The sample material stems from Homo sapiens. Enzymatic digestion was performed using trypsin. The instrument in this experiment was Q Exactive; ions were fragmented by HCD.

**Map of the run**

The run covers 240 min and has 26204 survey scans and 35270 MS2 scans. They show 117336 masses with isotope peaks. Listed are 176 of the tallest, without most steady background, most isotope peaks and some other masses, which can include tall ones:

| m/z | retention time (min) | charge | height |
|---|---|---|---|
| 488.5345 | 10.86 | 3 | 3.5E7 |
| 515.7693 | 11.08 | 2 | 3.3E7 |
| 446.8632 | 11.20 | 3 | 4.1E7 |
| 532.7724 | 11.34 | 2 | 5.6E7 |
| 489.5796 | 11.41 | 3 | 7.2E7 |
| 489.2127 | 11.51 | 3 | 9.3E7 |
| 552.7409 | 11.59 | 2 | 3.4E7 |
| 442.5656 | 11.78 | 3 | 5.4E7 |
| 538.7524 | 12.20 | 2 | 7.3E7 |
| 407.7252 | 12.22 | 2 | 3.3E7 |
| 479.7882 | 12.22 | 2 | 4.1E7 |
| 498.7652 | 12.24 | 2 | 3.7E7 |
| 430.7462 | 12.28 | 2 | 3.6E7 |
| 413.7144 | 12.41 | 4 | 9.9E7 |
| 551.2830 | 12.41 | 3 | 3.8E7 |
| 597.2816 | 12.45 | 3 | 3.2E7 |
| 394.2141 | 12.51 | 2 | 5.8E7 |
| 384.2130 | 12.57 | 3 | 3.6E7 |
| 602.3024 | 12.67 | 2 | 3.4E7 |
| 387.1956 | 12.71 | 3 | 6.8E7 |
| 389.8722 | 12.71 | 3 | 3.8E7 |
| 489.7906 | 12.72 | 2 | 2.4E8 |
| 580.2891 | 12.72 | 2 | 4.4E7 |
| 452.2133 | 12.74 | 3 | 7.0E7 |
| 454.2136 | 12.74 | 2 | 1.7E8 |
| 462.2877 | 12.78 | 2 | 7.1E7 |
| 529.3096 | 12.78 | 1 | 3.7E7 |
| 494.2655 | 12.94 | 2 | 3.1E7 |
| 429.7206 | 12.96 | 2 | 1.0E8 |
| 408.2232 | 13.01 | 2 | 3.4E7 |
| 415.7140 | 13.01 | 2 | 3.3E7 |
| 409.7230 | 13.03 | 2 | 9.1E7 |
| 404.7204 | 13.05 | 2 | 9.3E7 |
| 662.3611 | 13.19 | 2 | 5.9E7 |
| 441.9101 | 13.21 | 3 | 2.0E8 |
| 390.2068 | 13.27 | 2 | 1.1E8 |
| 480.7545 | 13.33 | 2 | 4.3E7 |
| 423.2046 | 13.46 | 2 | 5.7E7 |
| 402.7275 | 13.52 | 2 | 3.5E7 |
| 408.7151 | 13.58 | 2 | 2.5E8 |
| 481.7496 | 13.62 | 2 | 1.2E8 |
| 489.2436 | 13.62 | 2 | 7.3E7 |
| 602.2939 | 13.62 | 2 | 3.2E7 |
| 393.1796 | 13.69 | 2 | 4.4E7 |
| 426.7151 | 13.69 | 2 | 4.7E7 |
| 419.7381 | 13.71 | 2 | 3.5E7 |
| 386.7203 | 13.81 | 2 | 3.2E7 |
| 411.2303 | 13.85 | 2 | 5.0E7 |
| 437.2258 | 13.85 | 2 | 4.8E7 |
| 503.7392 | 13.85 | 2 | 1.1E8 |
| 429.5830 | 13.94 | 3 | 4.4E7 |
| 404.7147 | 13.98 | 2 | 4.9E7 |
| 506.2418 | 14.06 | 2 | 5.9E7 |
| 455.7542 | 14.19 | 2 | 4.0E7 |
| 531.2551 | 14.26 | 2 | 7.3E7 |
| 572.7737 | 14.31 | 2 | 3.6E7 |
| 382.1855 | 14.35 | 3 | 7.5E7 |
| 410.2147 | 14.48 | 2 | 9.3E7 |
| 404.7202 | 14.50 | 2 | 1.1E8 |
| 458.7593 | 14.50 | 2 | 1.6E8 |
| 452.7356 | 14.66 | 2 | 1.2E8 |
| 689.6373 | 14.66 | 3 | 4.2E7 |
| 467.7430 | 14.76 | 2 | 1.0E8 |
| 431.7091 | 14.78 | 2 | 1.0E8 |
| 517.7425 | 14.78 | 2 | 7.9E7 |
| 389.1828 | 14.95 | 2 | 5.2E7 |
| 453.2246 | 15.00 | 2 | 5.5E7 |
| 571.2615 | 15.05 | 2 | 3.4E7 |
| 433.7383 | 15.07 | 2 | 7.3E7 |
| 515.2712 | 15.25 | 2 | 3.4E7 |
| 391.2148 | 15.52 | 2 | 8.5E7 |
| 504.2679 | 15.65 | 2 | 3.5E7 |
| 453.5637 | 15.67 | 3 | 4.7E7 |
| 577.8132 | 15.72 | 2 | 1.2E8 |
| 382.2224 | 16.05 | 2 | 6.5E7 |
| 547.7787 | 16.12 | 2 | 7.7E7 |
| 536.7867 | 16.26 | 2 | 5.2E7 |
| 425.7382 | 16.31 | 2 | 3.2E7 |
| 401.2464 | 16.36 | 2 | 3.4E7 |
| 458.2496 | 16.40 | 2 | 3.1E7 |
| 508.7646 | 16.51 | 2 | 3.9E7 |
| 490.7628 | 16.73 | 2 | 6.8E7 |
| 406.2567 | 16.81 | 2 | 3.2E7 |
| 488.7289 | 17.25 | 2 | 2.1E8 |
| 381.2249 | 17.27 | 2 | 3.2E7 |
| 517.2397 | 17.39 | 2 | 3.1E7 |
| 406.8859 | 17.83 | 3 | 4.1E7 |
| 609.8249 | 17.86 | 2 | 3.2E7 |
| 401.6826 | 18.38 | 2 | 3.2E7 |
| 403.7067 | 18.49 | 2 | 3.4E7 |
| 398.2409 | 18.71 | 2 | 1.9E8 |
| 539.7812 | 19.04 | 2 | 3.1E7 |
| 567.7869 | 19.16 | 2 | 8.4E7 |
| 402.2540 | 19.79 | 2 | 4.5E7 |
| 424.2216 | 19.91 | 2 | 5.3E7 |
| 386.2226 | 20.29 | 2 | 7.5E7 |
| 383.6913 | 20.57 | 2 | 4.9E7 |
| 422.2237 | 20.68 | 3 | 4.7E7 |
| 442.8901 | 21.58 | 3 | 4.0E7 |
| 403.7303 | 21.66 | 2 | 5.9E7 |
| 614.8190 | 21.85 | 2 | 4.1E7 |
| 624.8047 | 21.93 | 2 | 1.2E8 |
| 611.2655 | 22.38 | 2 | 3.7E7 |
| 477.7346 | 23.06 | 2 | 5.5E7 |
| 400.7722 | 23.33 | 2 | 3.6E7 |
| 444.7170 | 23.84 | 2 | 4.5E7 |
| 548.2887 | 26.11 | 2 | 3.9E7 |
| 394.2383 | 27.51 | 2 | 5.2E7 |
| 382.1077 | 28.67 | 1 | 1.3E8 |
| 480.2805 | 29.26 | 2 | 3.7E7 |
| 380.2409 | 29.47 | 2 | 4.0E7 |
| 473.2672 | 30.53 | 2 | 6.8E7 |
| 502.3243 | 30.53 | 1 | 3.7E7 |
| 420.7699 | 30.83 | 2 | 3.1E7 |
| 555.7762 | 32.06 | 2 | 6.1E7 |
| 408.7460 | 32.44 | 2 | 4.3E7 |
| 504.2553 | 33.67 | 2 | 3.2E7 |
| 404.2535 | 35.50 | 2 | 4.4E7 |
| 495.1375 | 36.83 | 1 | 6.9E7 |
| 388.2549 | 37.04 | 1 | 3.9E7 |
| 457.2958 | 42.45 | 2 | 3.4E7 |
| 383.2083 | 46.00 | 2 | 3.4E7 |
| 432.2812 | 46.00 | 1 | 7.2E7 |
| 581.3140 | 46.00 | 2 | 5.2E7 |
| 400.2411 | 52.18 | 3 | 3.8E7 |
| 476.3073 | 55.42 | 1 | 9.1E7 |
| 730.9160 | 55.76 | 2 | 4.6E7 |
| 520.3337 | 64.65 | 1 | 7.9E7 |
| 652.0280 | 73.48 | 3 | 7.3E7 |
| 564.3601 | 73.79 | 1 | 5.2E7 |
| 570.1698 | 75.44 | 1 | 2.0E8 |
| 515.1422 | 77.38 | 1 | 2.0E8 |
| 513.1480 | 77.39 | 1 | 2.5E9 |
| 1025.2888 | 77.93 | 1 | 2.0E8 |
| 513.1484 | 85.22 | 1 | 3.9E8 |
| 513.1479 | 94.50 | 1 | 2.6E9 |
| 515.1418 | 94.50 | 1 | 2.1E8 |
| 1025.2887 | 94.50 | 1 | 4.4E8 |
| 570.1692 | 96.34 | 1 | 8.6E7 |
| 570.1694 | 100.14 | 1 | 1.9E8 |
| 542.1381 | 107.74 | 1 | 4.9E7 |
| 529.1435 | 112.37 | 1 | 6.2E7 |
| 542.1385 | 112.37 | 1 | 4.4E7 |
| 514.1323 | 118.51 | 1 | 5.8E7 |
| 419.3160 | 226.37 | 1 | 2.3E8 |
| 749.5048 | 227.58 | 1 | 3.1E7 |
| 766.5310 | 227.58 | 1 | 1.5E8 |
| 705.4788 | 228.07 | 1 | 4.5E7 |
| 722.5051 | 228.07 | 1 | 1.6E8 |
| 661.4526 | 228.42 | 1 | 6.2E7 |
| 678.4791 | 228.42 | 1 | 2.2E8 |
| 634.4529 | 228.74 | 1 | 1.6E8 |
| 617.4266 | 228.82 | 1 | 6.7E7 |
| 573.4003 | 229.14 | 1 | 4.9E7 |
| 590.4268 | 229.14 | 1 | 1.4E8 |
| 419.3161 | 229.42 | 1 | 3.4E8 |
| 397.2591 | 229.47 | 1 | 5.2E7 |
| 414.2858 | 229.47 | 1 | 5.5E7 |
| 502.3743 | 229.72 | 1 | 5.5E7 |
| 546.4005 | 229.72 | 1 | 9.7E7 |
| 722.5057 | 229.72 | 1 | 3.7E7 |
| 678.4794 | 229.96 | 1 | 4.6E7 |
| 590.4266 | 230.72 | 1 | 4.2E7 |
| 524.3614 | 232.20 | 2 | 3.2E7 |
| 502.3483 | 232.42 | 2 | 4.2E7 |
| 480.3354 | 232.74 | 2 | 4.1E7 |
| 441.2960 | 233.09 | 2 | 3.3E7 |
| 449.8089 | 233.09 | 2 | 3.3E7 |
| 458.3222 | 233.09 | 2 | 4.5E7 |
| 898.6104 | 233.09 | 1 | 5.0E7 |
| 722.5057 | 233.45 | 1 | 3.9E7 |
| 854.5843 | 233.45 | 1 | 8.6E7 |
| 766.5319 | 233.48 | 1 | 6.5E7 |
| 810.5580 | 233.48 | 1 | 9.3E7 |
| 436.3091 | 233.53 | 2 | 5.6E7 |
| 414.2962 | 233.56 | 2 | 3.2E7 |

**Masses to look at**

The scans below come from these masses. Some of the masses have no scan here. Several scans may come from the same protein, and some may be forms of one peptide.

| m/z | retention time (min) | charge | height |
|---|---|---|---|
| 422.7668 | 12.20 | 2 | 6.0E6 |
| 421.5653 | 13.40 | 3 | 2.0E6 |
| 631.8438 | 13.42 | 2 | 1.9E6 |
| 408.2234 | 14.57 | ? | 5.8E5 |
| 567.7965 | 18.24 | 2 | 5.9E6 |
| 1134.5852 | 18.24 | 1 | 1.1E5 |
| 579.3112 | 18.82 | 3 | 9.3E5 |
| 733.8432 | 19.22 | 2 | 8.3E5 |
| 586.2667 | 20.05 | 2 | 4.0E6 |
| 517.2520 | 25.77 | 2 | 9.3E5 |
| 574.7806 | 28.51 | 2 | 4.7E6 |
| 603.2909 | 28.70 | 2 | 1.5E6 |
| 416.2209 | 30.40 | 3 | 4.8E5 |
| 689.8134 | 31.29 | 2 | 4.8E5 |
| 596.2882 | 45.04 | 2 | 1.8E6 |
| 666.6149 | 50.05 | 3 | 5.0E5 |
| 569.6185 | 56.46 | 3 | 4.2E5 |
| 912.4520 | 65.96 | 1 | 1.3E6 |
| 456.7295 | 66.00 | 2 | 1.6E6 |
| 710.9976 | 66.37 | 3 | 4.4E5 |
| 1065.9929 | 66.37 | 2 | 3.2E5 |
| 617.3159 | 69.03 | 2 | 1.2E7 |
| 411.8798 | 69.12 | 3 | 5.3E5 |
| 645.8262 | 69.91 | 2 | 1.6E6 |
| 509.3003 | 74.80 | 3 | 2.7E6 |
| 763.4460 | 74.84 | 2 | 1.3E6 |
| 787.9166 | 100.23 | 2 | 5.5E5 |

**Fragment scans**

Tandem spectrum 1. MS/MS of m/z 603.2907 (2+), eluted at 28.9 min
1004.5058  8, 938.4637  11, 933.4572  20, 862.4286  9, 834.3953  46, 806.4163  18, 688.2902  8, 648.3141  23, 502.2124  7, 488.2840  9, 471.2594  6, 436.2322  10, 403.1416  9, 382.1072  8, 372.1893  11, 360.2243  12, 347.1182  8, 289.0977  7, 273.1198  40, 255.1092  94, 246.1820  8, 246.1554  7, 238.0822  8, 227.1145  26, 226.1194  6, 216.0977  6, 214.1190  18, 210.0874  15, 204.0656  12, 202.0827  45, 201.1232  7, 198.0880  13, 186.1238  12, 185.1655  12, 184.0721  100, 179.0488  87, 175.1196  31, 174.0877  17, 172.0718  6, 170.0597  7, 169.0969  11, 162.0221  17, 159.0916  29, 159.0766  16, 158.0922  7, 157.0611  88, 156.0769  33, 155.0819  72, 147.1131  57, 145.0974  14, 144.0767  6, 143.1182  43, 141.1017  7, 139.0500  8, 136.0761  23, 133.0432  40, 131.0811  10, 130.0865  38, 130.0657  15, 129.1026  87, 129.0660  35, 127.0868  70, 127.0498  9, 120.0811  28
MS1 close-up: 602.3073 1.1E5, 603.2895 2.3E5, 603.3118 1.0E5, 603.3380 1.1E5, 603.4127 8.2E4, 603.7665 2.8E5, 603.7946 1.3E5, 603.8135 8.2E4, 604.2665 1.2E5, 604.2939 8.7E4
Putative peptide: (+57.02)-GSAVWC(+57.02)QNVK
Probability: 70%
From: Prosaposin (PSAP, P07602), if the peptide is right
Peak labels: y1 +K 147.1131; y2 +V 246.1820; y3 +N 360.2243; y4 +Q 488.2840; y5 +C(+57.02) 648.3141; y6 +W 834.3953; y7 +V 933.4572; y8 +A 1004.5058; b2 +(+57.02)-GS 202.0827; b3 +A 273.1198; b4 +V 372.1893; y1-H2O 129.1026; y1-NH3 130.0865; y4-NH3 471.2594; b2-H2O 184.0721; b3-H2O 255.1092; a2 174.0877; int(C(+57.02)QN) 403.1416; int(C(+57.02)QNV) 502.2124; imm. C(cam) 133.0432; imm. W 159.0916

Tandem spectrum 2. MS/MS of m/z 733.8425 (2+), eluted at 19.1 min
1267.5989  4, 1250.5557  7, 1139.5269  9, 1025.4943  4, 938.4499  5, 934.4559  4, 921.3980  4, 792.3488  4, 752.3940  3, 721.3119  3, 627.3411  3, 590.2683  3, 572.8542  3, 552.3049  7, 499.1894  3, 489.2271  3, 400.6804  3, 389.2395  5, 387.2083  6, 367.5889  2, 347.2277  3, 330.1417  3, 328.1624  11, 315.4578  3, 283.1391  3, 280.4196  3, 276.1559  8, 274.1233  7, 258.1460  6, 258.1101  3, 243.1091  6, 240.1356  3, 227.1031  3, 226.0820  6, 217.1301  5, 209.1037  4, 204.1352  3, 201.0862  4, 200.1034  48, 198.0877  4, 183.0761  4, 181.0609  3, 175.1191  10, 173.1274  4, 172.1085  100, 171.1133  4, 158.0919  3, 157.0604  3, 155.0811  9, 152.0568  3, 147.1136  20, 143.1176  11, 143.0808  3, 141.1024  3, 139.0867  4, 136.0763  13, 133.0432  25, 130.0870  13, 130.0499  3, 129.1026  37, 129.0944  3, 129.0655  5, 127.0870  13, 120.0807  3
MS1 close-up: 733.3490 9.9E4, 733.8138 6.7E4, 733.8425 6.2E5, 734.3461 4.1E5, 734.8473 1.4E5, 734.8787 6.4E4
Putative peptide: (+57.02)-AAQNSGEAEYIEK
Probability: 85%
From: Laminin subunit beta-1 (LAMB1, P07942)
Peak labels: y1 +K 147.1136; y2 +E 276.1559; y3 +I 389.2395; y4 +Y 552.3049; y6 +AE 752.3940; y8 +GE 938.4499; y9 +S 1025.4943; y10 +N 1139.5269; y11 +Q 1267.5989; b1 +(+57.02)-A 129.0655; b2 +A 200.1034; b3 +Q 328.1624; y1-H2O 129.1026; y1-NH3 130.0870; y2-H2O 258.1460; y11-NH3 1250.5557; a2 172.1085; int(EA-H2O) 183.0761; int(EA) 201.0862; int(QN) 243.1091; int(GEA) 258.1101; int(QNS) 330.1417; imm. Y 136.0763

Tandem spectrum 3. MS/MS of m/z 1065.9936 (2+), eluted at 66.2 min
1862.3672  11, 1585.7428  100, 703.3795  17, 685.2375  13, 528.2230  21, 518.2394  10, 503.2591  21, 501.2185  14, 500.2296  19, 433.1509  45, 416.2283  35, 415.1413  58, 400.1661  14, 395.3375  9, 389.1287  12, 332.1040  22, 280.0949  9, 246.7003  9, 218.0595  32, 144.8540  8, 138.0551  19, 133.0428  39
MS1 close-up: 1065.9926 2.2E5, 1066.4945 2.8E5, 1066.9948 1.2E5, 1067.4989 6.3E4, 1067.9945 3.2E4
Putative peptide: C(+57.02)GNTIPDDDNQVVSLSPGSR
Probability: 90%
From: Laminin subunit beta-1 (LAMB1, P07942)
Peak labels: y4 416.2283; y5 +S 503.2591; y7 +SL 703.3795; y15 1585.7428; b2 +C(+57.02)G 218.0595; b3 +N 332.1040; b4 +T 433.1509; b4-H2O 415.1413; b5-H2O 528.2230; a1 133.0428

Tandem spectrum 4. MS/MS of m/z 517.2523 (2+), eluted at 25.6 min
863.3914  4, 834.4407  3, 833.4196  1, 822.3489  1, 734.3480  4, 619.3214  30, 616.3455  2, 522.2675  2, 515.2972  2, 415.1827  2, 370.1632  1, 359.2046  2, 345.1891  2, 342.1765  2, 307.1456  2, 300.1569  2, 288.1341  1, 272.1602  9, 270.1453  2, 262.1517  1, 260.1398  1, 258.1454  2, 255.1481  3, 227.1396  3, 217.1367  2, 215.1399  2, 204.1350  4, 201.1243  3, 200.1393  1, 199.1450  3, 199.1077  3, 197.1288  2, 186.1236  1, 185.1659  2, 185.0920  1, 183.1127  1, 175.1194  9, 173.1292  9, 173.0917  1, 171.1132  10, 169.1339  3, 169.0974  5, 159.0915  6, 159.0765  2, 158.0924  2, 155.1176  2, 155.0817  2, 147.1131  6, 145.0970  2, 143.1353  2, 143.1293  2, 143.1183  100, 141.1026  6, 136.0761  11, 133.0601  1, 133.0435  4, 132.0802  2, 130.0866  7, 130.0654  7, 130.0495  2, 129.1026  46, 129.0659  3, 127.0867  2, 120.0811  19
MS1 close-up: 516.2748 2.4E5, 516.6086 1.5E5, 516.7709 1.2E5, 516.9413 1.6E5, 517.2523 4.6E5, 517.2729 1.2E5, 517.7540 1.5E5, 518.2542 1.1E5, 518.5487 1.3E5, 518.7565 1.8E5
Putative peptide: (+57.02)-IEDPYSPR
Probability: 90%
From: Laminin subunit beta-1 (LAMB1, P07942)
Peak labels: y1 +R 175.1194; y3 +SP 359.2046; y4 +Y 522.2675; y5 +P 619.3214; y6 +D 734.3480; y7 +E 863.3914; b1 +(+57.02)-I 171.1132; b2 +E 300.1569; b3 +D 415.1827; y1-NH3 158.0924; y2-NH3 255.1481; y3-NH3 342.1765; a1 143.1183; a2 272.1602; int(SP) 185.0920; imm. Y 136.0761

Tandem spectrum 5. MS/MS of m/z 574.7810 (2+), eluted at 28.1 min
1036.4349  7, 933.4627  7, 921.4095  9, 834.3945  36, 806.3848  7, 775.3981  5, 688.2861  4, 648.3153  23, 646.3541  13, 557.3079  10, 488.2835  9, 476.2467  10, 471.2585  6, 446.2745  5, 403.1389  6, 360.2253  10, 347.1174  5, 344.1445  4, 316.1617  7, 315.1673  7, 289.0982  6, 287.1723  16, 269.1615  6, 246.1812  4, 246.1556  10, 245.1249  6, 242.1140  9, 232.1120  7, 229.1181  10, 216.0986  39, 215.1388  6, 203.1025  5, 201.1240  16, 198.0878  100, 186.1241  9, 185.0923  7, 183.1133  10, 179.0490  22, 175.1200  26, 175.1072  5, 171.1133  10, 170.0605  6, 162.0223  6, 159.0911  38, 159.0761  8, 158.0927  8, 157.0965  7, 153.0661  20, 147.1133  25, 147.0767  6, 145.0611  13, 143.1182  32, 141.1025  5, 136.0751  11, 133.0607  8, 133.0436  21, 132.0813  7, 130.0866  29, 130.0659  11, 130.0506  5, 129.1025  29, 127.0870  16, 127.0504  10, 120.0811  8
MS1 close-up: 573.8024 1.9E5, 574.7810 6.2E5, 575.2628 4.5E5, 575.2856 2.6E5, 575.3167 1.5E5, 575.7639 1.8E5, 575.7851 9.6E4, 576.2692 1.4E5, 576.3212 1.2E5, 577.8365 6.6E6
Putative peptide: GSAVWC(+57.02)QNVK
Probability: 99%
From: Prosaposin (PSAP, P07602)
Peak labels: y1 +K 147.1133; y2 +V 246.1812; y3 +N 360.2253; y4 +Q 488.2835; y5 +C(+57.02) 648.3153; y6 +W 834.3945; y7 +V 933.4627; b2 +GS 145.0611; b3 +A 216.0986; b4 +V 315.1673; y1-H2O 129.1025; y1-NH3 130.0866; y4-NH3 471.2585; b2-H2O 127.0504; b3-H2O 198.0878; a4 287.1723; int(AV-CO) 143.1182; int(SA) 159.0761; int(AV) 171.1133; int(C(+57.02)Q) 289.0982; int(WC(+57.02)) 347.1174; int(C(+57.02)QN) 403.1389; imm. C(cam) 133.0436; imm. W 159.0911

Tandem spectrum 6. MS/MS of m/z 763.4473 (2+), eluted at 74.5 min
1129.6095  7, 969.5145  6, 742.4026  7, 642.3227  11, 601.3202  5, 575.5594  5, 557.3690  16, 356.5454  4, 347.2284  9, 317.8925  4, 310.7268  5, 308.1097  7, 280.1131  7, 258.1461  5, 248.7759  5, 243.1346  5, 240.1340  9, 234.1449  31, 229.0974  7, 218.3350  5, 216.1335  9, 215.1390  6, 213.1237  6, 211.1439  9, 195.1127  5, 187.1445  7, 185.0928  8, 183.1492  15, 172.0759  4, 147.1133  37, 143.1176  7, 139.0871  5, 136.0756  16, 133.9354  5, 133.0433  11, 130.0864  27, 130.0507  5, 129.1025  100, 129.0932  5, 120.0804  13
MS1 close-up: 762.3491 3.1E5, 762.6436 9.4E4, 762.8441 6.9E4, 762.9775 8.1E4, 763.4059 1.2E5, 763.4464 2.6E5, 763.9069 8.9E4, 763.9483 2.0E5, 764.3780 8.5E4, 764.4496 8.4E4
Putative peptide: KELEEIVQPIISK
Probability: 99%
From: Endoplasmic reticulum chaperone BiP (HSPA5, P11021)
Peak labels: y1 +K 147.1133; y2 +S 234.1449; y3 +I 347.2284; y5 +PI 557.3690; b2 +KE 258.1461; b6 742.4026; b8 +VQ 969.5145; y1-H2O 129.1025; y1-NH3 130.0864; y2-H2O 216.1335; b2-H2O 240.1340

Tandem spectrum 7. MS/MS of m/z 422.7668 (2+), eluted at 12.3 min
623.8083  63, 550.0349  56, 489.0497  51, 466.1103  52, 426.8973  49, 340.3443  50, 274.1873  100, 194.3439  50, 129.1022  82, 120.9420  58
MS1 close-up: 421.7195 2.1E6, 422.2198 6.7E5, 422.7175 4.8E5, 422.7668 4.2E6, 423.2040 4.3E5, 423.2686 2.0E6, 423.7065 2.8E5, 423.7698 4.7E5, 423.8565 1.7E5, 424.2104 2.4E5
Putative peptide: KLLSEVR
Probability: 60%
From: Interleukin-27 subunit alpha (IL27, Q8NEV9), if the peptide is right
Peak labels: y2 +VR 274.1873

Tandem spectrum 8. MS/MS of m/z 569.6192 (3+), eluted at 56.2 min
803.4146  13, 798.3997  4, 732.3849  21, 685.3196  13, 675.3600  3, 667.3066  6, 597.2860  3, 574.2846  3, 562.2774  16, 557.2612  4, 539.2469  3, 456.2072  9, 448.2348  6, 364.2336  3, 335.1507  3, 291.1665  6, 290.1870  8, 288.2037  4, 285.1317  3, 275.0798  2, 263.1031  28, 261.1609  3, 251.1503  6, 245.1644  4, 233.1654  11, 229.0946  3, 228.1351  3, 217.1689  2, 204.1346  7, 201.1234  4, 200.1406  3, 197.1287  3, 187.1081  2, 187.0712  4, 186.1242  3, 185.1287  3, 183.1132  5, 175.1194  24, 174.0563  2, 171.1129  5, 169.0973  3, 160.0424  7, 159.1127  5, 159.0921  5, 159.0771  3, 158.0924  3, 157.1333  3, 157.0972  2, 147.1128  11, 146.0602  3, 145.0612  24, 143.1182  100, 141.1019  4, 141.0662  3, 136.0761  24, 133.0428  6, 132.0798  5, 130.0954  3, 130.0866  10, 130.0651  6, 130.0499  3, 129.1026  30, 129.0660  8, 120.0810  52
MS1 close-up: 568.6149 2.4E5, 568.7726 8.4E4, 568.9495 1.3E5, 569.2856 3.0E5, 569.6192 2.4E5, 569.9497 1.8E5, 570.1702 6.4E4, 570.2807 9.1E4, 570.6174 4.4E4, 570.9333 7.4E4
Putative peptide: no confident match

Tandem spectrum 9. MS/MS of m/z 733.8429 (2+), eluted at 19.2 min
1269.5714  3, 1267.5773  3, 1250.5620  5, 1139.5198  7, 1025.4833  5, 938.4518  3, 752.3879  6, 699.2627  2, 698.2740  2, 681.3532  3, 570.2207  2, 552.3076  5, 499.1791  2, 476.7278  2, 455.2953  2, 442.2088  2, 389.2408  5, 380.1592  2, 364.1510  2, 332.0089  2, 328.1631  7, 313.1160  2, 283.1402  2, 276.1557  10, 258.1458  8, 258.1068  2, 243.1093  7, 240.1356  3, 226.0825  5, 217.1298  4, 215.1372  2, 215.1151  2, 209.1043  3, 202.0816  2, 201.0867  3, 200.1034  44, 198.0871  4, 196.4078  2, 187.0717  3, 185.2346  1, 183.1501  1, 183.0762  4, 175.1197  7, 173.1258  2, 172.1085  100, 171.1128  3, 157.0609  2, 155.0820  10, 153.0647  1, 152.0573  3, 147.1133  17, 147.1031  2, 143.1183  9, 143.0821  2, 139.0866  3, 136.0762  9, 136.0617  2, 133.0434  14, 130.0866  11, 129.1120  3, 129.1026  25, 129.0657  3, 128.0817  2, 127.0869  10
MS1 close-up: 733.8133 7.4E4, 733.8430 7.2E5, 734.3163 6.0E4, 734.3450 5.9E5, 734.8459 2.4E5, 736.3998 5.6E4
The same precursor as scan 2 and at about the same time. Recurring here: that scan's y2, y3, y4, y6, y8, y9, y10 and y11.
Putative peptide: (+57.02)-AAQNSGEAEYIEK
Probability: 85%
From: Laminin subunit beta-1 (LAMB1, P07942)
Peak labels: y1 +K 147.1133; y2 +E 276.1557; y3 +I 389.2408; y4 +Y 552.3076; y5 +E 681.3532; y6 +A 752.3879; y8 +GE 938.4518; y9 +S 1025.4833; y10 +N 1139.5198; y11 +Q 1267.5773; b1 +(+57.02)-A 129.0657; b2 +A 200.1034; b3 +Q 328.1631; b4 +N 442.2088; y1-H2O 129.1026; y1-NH3 130.0866; y2-H2O 258.1458; y11-NH3 1250.5620; b7-NH3 698.2740; a2 172.1085; int(EA-H2O) 183.0762; int(GE) 187.0717; int(EA) 201.0867; int(NS) 202.0816; int(QN-CO) 215.1151; int(QN) 243.1093; int(AEY) 364.1510; imm. Y 136.0762

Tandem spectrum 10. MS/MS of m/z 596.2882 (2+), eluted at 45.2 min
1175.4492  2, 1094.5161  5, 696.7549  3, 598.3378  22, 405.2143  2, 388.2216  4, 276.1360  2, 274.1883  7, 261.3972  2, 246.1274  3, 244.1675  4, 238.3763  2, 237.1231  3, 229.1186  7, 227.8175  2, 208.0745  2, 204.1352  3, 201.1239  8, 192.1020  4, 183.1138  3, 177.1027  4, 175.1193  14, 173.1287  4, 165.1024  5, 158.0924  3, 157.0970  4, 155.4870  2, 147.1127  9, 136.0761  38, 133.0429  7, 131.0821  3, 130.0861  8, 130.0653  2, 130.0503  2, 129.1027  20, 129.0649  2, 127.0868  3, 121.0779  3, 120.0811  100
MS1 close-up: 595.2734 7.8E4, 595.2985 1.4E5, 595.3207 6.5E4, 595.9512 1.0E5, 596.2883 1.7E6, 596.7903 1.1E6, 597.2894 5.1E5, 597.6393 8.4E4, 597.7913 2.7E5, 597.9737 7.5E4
Putative peptide: unidentified

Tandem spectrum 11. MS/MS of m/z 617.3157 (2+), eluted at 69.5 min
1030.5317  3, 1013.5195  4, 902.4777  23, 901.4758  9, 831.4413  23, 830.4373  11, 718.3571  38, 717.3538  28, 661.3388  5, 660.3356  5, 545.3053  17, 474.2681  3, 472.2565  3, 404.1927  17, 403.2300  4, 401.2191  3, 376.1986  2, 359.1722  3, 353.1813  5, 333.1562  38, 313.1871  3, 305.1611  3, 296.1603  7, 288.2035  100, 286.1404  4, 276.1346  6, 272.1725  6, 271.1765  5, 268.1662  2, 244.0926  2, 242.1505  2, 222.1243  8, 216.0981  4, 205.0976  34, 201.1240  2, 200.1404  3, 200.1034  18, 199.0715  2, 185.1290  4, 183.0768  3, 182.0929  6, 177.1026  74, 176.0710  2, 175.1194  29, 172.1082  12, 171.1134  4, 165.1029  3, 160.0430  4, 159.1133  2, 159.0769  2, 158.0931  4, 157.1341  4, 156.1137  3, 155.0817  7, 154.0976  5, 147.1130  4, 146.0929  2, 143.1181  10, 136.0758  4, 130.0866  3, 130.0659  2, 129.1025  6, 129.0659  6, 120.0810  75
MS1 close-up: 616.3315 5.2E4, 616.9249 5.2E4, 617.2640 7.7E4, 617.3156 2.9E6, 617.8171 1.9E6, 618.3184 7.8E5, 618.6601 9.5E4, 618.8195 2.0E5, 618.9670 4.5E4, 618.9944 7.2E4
Putative peptide: GFQALGDAADIR
Probability: 99%
From: Metalloproteinase inhibitor 1 (TIMP1, P01033)
Peak labels: y1 +R 175.1194; y2 +I 288.2035; y3 +D 403.2300; y4 +A 474.2681; y5 +A 545.3053; y6 +D 660.3356; y7 +G 717.3538; y8 +L 830.4373; y9 +A 901.4758; b2 +GF 205.0976; b3 +Q 333.1562; b4 +A 404.1927; y1-NH3 158.0931; y2-NH3 271.1765; a2 177.1026; a3 305.1611; a4 376.1986; int(LG-CO) 143.1181; int(AL-CO) 157.1341; int(LG) 171.1134; int(QA-CO) 172.1082; int(AL) 185.1290; int(QA) 200.1034; int(ALG) 242.1505; int(GDA) 244.0926; int(FQ) 276.1346; int(LGD) 286.1404; int(QAL) 313.1871; imm. F 120.0810

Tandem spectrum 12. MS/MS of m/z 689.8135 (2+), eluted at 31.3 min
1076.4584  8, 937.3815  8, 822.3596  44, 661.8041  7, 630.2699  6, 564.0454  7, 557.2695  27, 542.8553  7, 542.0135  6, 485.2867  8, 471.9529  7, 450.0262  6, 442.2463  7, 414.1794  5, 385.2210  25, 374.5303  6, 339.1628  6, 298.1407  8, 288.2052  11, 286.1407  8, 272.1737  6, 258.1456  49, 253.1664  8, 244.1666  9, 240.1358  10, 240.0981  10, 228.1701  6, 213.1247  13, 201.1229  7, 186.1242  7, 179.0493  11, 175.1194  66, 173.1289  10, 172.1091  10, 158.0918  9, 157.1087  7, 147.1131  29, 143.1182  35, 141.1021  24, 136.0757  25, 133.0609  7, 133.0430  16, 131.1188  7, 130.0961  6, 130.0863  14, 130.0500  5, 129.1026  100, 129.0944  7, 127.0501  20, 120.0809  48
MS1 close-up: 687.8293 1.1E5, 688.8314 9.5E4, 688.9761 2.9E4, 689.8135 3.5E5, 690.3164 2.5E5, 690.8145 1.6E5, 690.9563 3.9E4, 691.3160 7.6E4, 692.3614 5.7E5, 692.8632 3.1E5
Putative peptide: (+57.02)-DIRDPNFC(+57.02)ER
Probability: 20%
Alternative assignments: D(+57.02)IRDPNFC(+57.02)ER, probability 10%
These differ only in where the modification sits.
From: Laminin subunit beta-1 (LAMB1, P07942), if the peptide is right
Peak labels, taking the likeliest candidate: y1 +R 175.1194; y6 822.3596; y7 +D 937.3815; b2 +(+57.02)-DI 286.1407; b3 +R 442.2463; b4 +D 557.2695; y1-H2O 157.1087; y1-NH3 158.0918; y8-NH3 1076.4584; a2 258.1456; int(IRD) 385.2210; imm. F 120.0809; imm. C(cam) 133.0430

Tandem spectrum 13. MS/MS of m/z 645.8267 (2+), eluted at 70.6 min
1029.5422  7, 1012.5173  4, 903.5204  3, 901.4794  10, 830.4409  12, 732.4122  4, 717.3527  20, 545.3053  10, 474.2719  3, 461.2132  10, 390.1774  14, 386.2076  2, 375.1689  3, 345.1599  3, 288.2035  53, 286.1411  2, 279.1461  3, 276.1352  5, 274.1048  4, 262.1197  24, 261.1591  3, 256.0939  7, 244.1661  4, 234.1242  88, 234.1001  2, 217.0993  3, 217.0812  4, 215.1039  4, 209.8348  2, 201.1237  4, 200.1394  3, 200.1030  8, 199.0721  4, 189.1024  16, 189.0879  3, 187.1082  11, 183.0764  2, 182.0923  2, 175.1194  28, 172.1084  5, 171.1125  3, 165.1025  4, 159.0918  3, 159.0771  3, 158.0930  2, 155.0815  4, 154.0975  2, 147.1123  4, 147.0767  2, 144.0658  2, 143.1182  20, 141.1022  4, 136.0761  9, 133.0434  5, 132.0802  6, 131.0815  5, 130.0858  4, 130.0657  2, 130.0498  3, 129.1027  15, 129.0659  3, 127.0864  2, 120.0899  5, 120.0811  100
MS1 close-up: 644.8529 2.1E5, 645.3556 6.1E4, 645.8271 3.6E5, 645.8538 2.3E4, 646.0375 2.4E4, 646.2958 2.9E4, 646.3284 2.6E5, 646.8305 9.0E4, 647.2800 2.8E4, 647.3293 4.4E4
Relative to scan 11, this peptide measures about 57.02 Da heavier. The peaks in common include scan 11's y1, y2, y4, y5, y7, y8 and y9. Shifted by that mass: scan 11's b2 to 262.1197, b3 to 390.1774, b4 to 461.2132.
Putative peptide: (+57.02)-GFQALGDAADIR
Probability: 70%
From: Metalloproteinase inhibitor 1 (TIMP1, P01033), if the peptide is right
Peak labels: y1 +R 175.1194; y2 +I 288.2035; y4 +AD 474.2719; y5 +A 545.3053; y7 +GD 717.3527; y8 +L 830.4409; y9 +A 901.4794; y10 +Q 1029.5422; b2 +(+57.02)-GF 262.1197; b3 +Q 390.1774; b4 +A 461.2132; y1-NH3 158.0930; y3-NH3 386.2076; y10-NH3 1012.5173; a2 234.1242; int(LG-CO) 143.1182; int(LG) 171.1125; int(QA-CO) 172.1084; int(QA) 200.1030; int(FQ) 276.1352; int(LGD) 286.1411; imm. F 120.0811

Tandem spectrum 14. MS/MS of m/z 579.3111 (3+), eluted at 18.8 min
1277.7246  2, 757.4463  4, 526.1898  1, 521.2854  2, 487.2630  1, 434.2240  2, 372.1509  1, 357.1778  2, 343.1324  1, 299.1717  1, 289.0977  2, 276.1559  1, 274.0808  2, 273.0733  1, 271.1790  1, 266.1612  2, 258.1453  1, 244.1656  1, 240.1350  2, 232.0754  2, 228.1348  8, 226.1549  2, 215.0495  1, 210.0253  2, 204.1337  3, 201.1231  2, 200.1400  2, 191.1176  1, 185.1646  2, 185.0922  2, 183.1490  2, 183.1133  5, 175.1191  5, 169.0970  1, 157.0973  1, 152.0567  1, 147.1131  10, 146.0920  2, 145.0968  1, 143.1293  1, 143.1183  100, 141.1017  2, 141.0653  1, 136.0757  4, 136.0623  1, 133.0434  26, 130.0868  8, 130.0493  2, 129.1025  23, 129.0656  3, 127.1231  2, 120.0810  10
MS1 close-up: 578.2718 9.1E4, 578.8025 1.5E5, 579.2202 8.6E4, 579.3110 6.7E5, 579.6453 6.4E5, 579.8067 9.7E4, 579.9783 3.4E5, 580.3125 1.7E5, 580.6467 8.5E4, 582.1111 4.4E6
Putative peptide: (+57.02)-IGAC(+57.02)PSAHKPLLGTEK
Probability: 40%
From: Prosaposin (PSAP, P07602), if the peptide is right
Peak labels: y1 +K 147.1131; y2 +E 276.1559; y4 +GT 434.2240; y7 +PLL 757.4463; y12 1277.7246; b2 +(+57.02)-IG 228.1348; b3 +A 299.1717; y1-H2O 129.1025; y1-NH3 130.0868; y2-H2O 258.1453; a1 143.1183; a2 200.1400; a3 271.1790; int(GA) 129.0656; int(PS-CO) 157.0973; int(PS) 185.0922; int(KP) 226.1549; int(AC(+57.02)) 232.0754; int(HK) 266.1612; int(GAC(+57.02)) 289.0977; int(PSAHK) 521.2854; imm. C(cam) 133.0434

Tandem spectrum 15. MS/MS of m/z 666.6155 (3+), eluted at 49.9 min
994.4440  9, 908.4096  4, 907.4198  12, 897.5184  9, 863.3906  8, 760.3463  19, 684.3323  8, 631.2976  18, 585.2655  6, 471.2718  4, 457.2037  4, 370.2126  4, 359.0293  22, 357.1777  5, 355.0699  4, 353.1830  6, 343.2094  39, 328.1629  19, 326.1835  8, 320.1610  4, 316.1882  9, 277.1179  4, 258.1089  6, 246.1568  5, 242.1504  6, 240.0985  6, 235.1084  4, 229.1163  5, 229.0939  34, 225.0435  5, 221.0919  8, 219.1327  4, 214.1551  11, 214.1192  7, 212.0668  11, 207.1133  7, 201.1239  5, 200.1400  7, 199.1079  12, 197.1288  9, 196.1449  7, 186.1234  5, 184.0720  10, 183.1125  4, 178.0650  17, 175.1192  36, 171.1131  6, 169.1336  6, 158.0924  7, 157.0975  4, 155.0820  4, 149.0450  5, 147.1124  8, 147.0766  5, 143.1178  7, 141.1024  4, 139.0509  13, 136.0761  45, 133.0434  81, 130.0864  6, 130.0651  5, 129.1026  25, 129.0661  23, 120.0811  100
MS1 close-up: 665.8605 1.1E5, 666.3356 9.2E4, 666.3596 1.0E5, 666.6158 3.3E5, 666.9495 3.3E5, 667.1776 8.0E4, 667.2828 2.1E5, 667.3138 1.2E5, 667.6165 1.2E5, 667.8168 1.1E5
Putative peptide: NNVEQVC(+57.02)C(+57.02)SFEC(+57.02)QPAR
Probability: 99%
From: Collagen alpha-1(VI) chain (COL6A1, P12109)
Peak labels: y1 +R 175.1192; y2 +A 246.1568; y3 +P 343.2094; y4 +Q 471.2718; y5 +C(+57.02) 631.2976; y6 +E 760.3463; y7 +F 907.4198; y8 +S 994.4440; b2 +NN 229.0939; b3 +V 328.1629; b4 +E 457.2037; b5 +Q 585.2655; b6 +V 684.3323; y1-NH3 158.0924; y3-NH3 326.1835; b2-NH3 212.0668; int(NV-CO) 186.1234; int(SF-CO) 207.1133; int(NV) 214.1192; int(SF) 235.1084; int(EQ-H2O) 240.0985; int(EQ) 258.1089; int(FE) 277.1179; int(VEQ) 357.1777; imm. F 120.0811; imm. C(cam) 133.0434

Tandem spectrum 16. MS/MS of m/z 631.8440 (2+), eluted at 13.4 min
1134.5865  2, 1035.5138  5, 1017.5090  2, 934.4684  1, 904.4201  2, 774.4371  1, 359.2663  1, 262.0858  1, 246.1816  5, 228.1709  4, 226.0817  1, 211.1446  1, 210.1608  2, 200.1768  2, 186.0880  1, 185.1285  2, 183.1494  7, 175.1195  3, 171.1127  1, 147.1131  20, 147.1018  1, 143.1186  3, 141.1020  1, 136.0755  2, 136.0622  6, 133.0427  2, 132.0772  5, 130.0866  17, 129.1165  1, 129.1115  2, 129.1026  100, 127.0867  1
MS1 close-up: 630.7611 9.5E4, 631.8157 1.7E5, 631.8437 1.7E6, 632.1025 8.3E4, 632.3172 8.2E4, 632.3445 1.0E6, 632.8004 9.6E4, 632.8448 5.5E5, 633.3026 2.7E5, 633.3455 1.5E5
Putative peptide: KVTC(+57.02)TNAELVK
Probability: 99%
From: Complement C5 (C5, P01031)
Peak labels: y1 +K 147.1131; y2 +V 246.1816; y3 +L 359.2663; y7 774.4371; y8 +C(+57.02) 934.4684; y9 +T 1035.5138; y10 +V 1134.5865; b2 +KV 228.1709; b8 904.4201; b9 +L 1017.5090; y1-H2O 129.1026; y1-NH3 130.0866; b2-H2O 210.1608; b2-NH3 211.1446; a2 200.1768; imm. C(cam) 133.0427

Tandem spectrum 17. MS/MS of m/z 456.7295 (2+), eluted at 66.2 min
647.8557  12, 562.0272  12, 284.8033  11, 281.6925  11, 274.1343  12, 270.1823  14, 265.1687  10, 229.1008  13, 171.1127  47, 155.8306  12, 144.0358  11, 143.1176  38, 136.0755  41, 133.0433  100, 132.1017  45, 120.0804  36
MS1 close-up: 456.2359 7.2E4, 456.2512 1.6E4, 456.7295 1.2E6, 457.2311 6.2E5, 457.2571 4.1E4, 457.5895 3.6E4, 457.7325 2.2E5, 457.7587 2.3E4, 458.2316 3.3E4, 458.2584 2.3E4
Putative peptide: VAVYSTC(+57.02)L
Probability: 90%
From: Laminin subunit beta-1 (LAMB1, P07942)
Peak labels: y1 +L 132.1017; b2 +VA 171.1127; b3 +V 270.1823; a2 143.1176; imm. C(cam) 133.0433; imm. Y 136.0755

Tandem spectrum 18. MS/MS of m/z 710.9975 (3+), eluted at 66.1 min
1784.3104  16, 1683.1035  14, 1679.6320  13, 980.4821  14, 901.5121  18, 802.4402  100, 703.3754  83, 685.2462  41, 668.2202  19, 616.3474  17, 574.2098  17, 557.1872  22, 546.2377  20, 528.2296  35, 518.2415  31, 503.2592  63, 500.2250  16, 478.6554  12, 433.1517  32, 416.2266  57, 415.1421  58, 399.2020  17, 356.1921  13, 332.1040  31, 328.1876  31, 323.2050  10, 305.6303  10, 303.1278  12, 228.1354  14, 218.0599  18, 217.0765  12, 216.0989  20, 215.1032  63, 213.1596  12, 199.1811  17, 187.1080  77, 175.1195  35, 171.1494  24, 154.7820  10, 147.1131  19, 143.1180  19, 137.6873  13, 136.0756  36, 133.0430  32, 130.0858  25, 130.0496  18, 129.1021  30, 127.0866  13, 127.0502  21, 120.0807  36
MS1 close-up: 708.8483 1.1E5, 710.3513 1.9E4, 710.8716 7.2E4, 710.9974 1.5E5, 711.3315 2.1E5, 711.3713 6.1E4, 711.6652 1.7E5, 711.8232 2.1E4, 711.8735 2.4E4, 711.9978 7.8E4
The same neutral mass as scan 3, in a different charge state and at about the same time. The peaks in common include that scan's b2, b3, b4, y4, y5 and y7.
Putative peptide: C(+57.02)GNTIPDDDNQVVSLSPGSR
Probability: 99%
From: Laminin subunit beta-1 (LAMB1, P07942)
Peak labels: y1 +R 175.1195; y4 +PGS 416.2266; y5 +S 503.2592; y6 +L 616.3474; y7 +S 703.3754; y8 +V 802.4402; y9 +V 901.5121; b2 +C(+57.02)G 218.0599; b3 +N 332.1040; b4 +T 433.1517; b5 +I 546.2377; y4-NH3 399.2020; b4-H2O 415.1421; b5-H2O 528.2296; a1 133.0430; a5 518.2415; int(VS) 187.1080; int(NT) 216.0989; int(QV) 228.1354; int(PDDDN) 557.1872; int(PDDDNQ) 685.2462

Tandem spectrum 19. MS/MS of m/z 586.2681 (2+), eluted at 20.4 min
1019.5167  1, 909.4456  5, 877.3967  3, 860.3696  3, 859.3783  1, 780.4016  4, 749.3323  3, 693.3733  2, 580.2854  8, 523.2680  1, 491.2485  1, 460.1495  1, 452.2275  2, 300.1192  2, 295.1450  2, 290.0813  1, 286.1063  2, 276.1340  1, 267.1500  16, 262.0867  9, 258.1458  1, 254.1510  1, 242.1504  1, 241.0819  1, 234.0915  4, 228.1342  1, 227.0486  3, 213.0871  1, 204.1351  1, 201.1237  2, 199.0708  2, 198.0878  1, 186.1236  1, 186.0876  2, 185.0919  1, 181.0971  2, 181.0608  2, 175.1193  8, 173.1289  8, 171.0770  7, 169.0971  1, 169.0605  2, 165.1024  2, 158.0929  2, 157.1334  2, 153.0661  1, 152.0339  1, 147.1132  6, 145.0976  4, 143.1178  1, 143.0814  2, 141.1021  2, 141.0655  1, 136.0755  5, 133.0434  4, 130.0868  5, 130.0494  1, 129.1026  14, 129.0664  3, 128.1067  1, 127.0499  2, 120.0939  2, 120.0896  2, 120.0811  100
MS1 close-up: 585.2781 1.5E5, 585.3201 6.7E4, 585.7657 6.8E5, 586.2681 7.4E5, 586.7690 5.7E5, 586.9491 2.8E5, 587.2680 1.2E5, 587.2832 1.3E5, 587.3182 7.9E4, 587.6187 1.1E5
Putative peptide: FFQEENTEK
Probability: 99%
From: 26S proteasome non-ATPase regulatory subunit 12 (PSMD12, O00232)
Peak labels: y1 +K 147.1132; y4 +NTE 491.2485; y6 +EE 749.3323; y7 +Q 877.3967; b2 +FF 295.1450; y1-H2O 129.1026; y1-NH3 130.0868; y2-H2O 258.1458; y7-H2O 859.3783; y7-NH3 860.3696; a2 267.1500; int(FQ) 276.1340; imm. F 120.0811

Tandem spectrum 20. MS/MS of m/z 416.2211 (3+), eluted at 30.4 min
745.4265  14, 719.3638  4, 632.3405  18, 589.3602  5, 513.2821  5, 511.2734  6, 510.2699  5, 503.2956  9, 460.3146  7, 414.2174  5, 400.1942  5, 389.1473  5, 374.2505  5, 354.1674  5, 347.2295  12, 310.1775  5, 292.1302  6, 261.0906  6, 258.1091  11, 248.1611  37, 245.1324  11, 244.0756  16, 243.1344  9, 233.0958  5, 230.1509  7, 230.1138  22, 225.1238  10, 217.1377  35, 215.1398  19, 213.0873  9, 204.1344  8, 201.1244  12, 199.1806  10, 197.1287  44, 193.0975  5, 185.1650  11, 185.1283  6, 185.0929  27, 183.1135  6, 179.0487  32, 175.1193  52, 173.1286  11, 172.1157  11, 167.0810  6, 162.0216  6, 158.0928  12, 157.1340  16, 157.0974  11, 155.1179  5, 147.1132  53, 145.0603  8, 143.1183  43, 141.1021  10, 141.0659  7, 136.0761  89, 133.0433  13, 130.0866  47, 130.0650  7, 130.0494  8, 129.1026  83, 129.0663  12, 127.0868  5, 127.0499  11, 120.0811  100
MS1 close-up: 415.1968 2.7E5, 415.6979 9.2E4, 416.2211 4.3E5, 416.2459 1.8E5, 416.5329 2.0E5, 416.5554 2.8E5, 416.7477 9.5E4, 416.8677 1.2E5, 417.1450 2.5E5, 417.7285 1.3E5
Putative peptide: (+57.02)-AEMLLEEAKR
Probability: 35%
From: Laminin subunit beta-1 (LAMB1, P07942), if the peptide is right
Peak labels: y1 +R 175.1193; y3 +AK 374.2505; y4 +E 503.2956; y5 +E 632.3405; y6 +L 745.4265; b1 +(+57.02)-A 129.0663; b2 +E 258.1091; b3 +M 389.1473; y1-NH3 158.0928; a2 230.1138

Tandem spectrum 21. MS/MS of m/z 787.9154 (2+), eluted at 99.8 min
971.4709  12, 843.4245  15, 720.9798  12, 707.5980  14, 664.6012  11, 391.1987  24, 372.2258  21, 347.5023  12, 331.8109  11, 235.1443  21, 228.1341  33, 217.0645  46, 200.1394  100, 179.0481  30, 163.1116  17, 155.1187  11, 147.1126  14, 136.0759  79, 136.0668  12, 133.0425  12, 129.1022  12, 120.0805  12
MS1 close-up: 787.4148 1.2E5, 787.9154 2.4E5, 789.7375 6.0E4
Putative peptide: NIYVLQELDNPGAK at M+1
Probability: 85%
From: X-ray repair cross-complementing protein 6 (XRCC6, P12956)
Peak labels: y1 +K 147.1126; y4 +PGA 372.2258; y8 843.4245; y9 +Q 971.4709; b2 +NI 228.1341; b3 +Y 391.1987; y1-H2O 129.1022; a2 200.1394; imm. Y 136.0759

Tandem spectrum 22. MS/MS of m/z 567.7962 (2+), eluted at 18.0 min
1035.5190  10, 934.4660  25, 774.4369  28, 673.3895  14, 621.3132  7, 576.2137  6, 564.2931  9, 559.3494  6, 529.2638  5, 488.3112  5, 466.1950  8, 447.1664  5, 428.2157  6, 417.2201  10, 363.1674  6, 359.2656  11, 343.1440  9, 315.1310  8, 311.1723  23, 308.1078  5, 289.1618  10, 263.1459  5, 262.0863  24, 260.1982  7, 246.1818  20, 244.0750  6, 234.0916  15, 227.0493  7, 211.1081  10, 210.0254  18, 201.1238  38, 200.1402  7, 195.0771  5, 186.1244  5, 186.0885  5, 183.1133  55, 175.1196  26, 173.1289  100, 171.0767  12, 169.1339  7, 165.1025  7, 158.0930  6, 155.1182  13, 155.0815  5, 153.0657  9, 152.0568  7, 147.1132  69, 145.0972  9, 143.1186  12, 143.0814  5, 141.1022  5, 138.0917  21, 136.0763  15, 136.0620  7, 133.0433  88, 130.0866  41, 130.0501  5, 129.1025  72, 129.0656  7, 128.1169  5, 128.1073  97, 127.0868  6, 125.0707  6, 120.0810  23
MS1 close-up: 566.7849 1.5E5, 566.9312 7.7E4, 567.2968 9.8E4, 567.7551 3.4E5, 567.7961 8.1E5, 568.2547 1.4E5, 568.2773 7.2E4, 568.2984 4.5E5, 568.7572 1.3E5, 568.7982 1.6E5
Relative to scan 16, the neutral mass is about 128.10 Da lighter. Shared peaks include scan 16's y1, y2, y3, y7, y8 and y9.
Putative peptide: VTC(+57.02)TNAELVK
Probability: 99%
From: Complement C5 (C5, P01031)
Peak labels: y1 +K 147.1132; y2 +V 246.1818; y3 +L 359.2656; y4 +E 488.3112; y5 +A 559.3494; y6 +N 673.3895; y7 +T 774.4369; y8 +C(+57.02) 934.4660; y9 +T 1035.5190; b2 +VT 201.1238; y1-H2O 129.1025; y1-NH3 130.0866; b2-H2O 183.1133; b3-H2O 343.1440; a2 173.1289; int(NAE) 315.1310; int(NAEL) 428.2157; int(C(+57.02)TNA) 447.1664; imm. C(cam) 133.0433

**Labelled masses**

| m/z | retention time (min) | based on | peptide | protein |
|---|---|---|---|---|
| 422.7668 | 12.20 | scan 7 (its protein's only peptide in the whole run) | KLLSEVR (uncertain) | IL27, if the peptide is right (rests on one peptide) |
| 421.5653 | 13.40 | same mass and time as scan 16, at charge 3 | KVTC(+57.02)TNAELVK | C5 |
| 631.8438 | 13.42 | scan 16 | KVTC(+57.02)TNAELVK | C5 |
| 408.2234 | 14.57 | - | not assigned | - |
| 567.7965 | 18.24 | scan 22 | VTC(+57.02)TNAELVK | C5 |
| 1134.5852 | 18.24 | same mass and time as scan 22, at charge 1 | VTC(+57.02)TNAELVK | C5 |
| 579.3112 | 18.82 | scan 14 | (+57.02)-IGAC(+57.02)PSAHKPLLGTEK (only a guess) | PSAP, if the peptide is right |
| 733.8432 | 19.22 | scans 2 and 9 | (+57.02)-AAQNSGEAEYIEK | LAMB1 |
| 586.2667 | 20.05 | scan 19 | FFQEENTEK | PSMD12 |
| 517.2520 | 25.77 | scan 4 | (+57.02)-IEDPYSPR | LAMB1 |
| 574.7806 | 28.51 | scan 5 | GSAVWC(+57.02)QNVK | PSAP |
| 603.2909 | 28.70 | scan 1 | (+57.02)-GSAVWC(+57.02)QNVK (uncertain) | PSAP, if the peptide is right |
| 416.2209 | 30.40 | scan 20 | (+57.02)-AEMLLEEAKR (only a guess) | LAMB1, if the peptide is right |
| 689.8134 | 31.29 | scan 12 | (+57.02)-DIRDPNFC(+57.02)ER (only a guess) | LAMB1, if the peptide is right |
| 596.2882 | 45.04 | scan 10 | not assigned | - |
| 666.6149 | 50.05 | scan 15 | NNVEQVC(+57.02)C(+57.02)SFEC(+57.02)QPAR | COL6A1 |
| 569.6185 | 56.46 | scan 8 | not assigned | - |
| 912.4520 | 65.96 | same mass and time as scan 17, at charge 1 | VAVYSTC(+57.02)L | LAMB1 |
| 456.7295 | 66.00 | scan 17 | VAVYSTC(+57.02)L | LAMB1 |
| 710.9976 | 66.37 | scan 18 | C(+57.02)GNTIPDDDNQVVSLSPGSR | LAMB1 |
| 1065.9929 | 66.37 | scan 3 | C(+57.02)GNTIPDDDNQVVSLSPGSR | LAMB1 |
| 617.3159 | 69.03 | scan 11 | GFQALGDAADIR | TIMP1 |
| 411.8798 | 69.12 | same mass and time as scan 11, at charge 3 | GFQALGDAADIR | TIMP1 |
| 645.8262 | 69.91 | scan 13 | (+57.02)-GFQALGDAADIR (uncertain) | TIMP1, if the peptide is right |
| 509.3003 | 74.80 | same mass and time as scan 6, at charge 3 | KELEEIVQPIISK | HSPA5 |
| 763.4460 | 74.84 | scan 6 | KELEEIVQPIISK | HSPA5 |
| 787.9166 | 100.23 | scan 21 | NIYVLQELDNPGAK at M+1 | XRCC6 |

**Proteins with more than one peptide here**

- Scans 2, 3, 4, 9, 17 and 18: 4 peptides of Laminin subunit beta-1 (LAMB1, P07942). These scans cover residues 216-223, 643-662, 1662-1674 and 1779-1786 of its 1786 residues. Scans 12 and 20 may belong here too.
- Scans 16 and 22: 2 peptides of Complement C5 (C5, P01031). These scans cover residues 1603-1613 of its 1676 residues.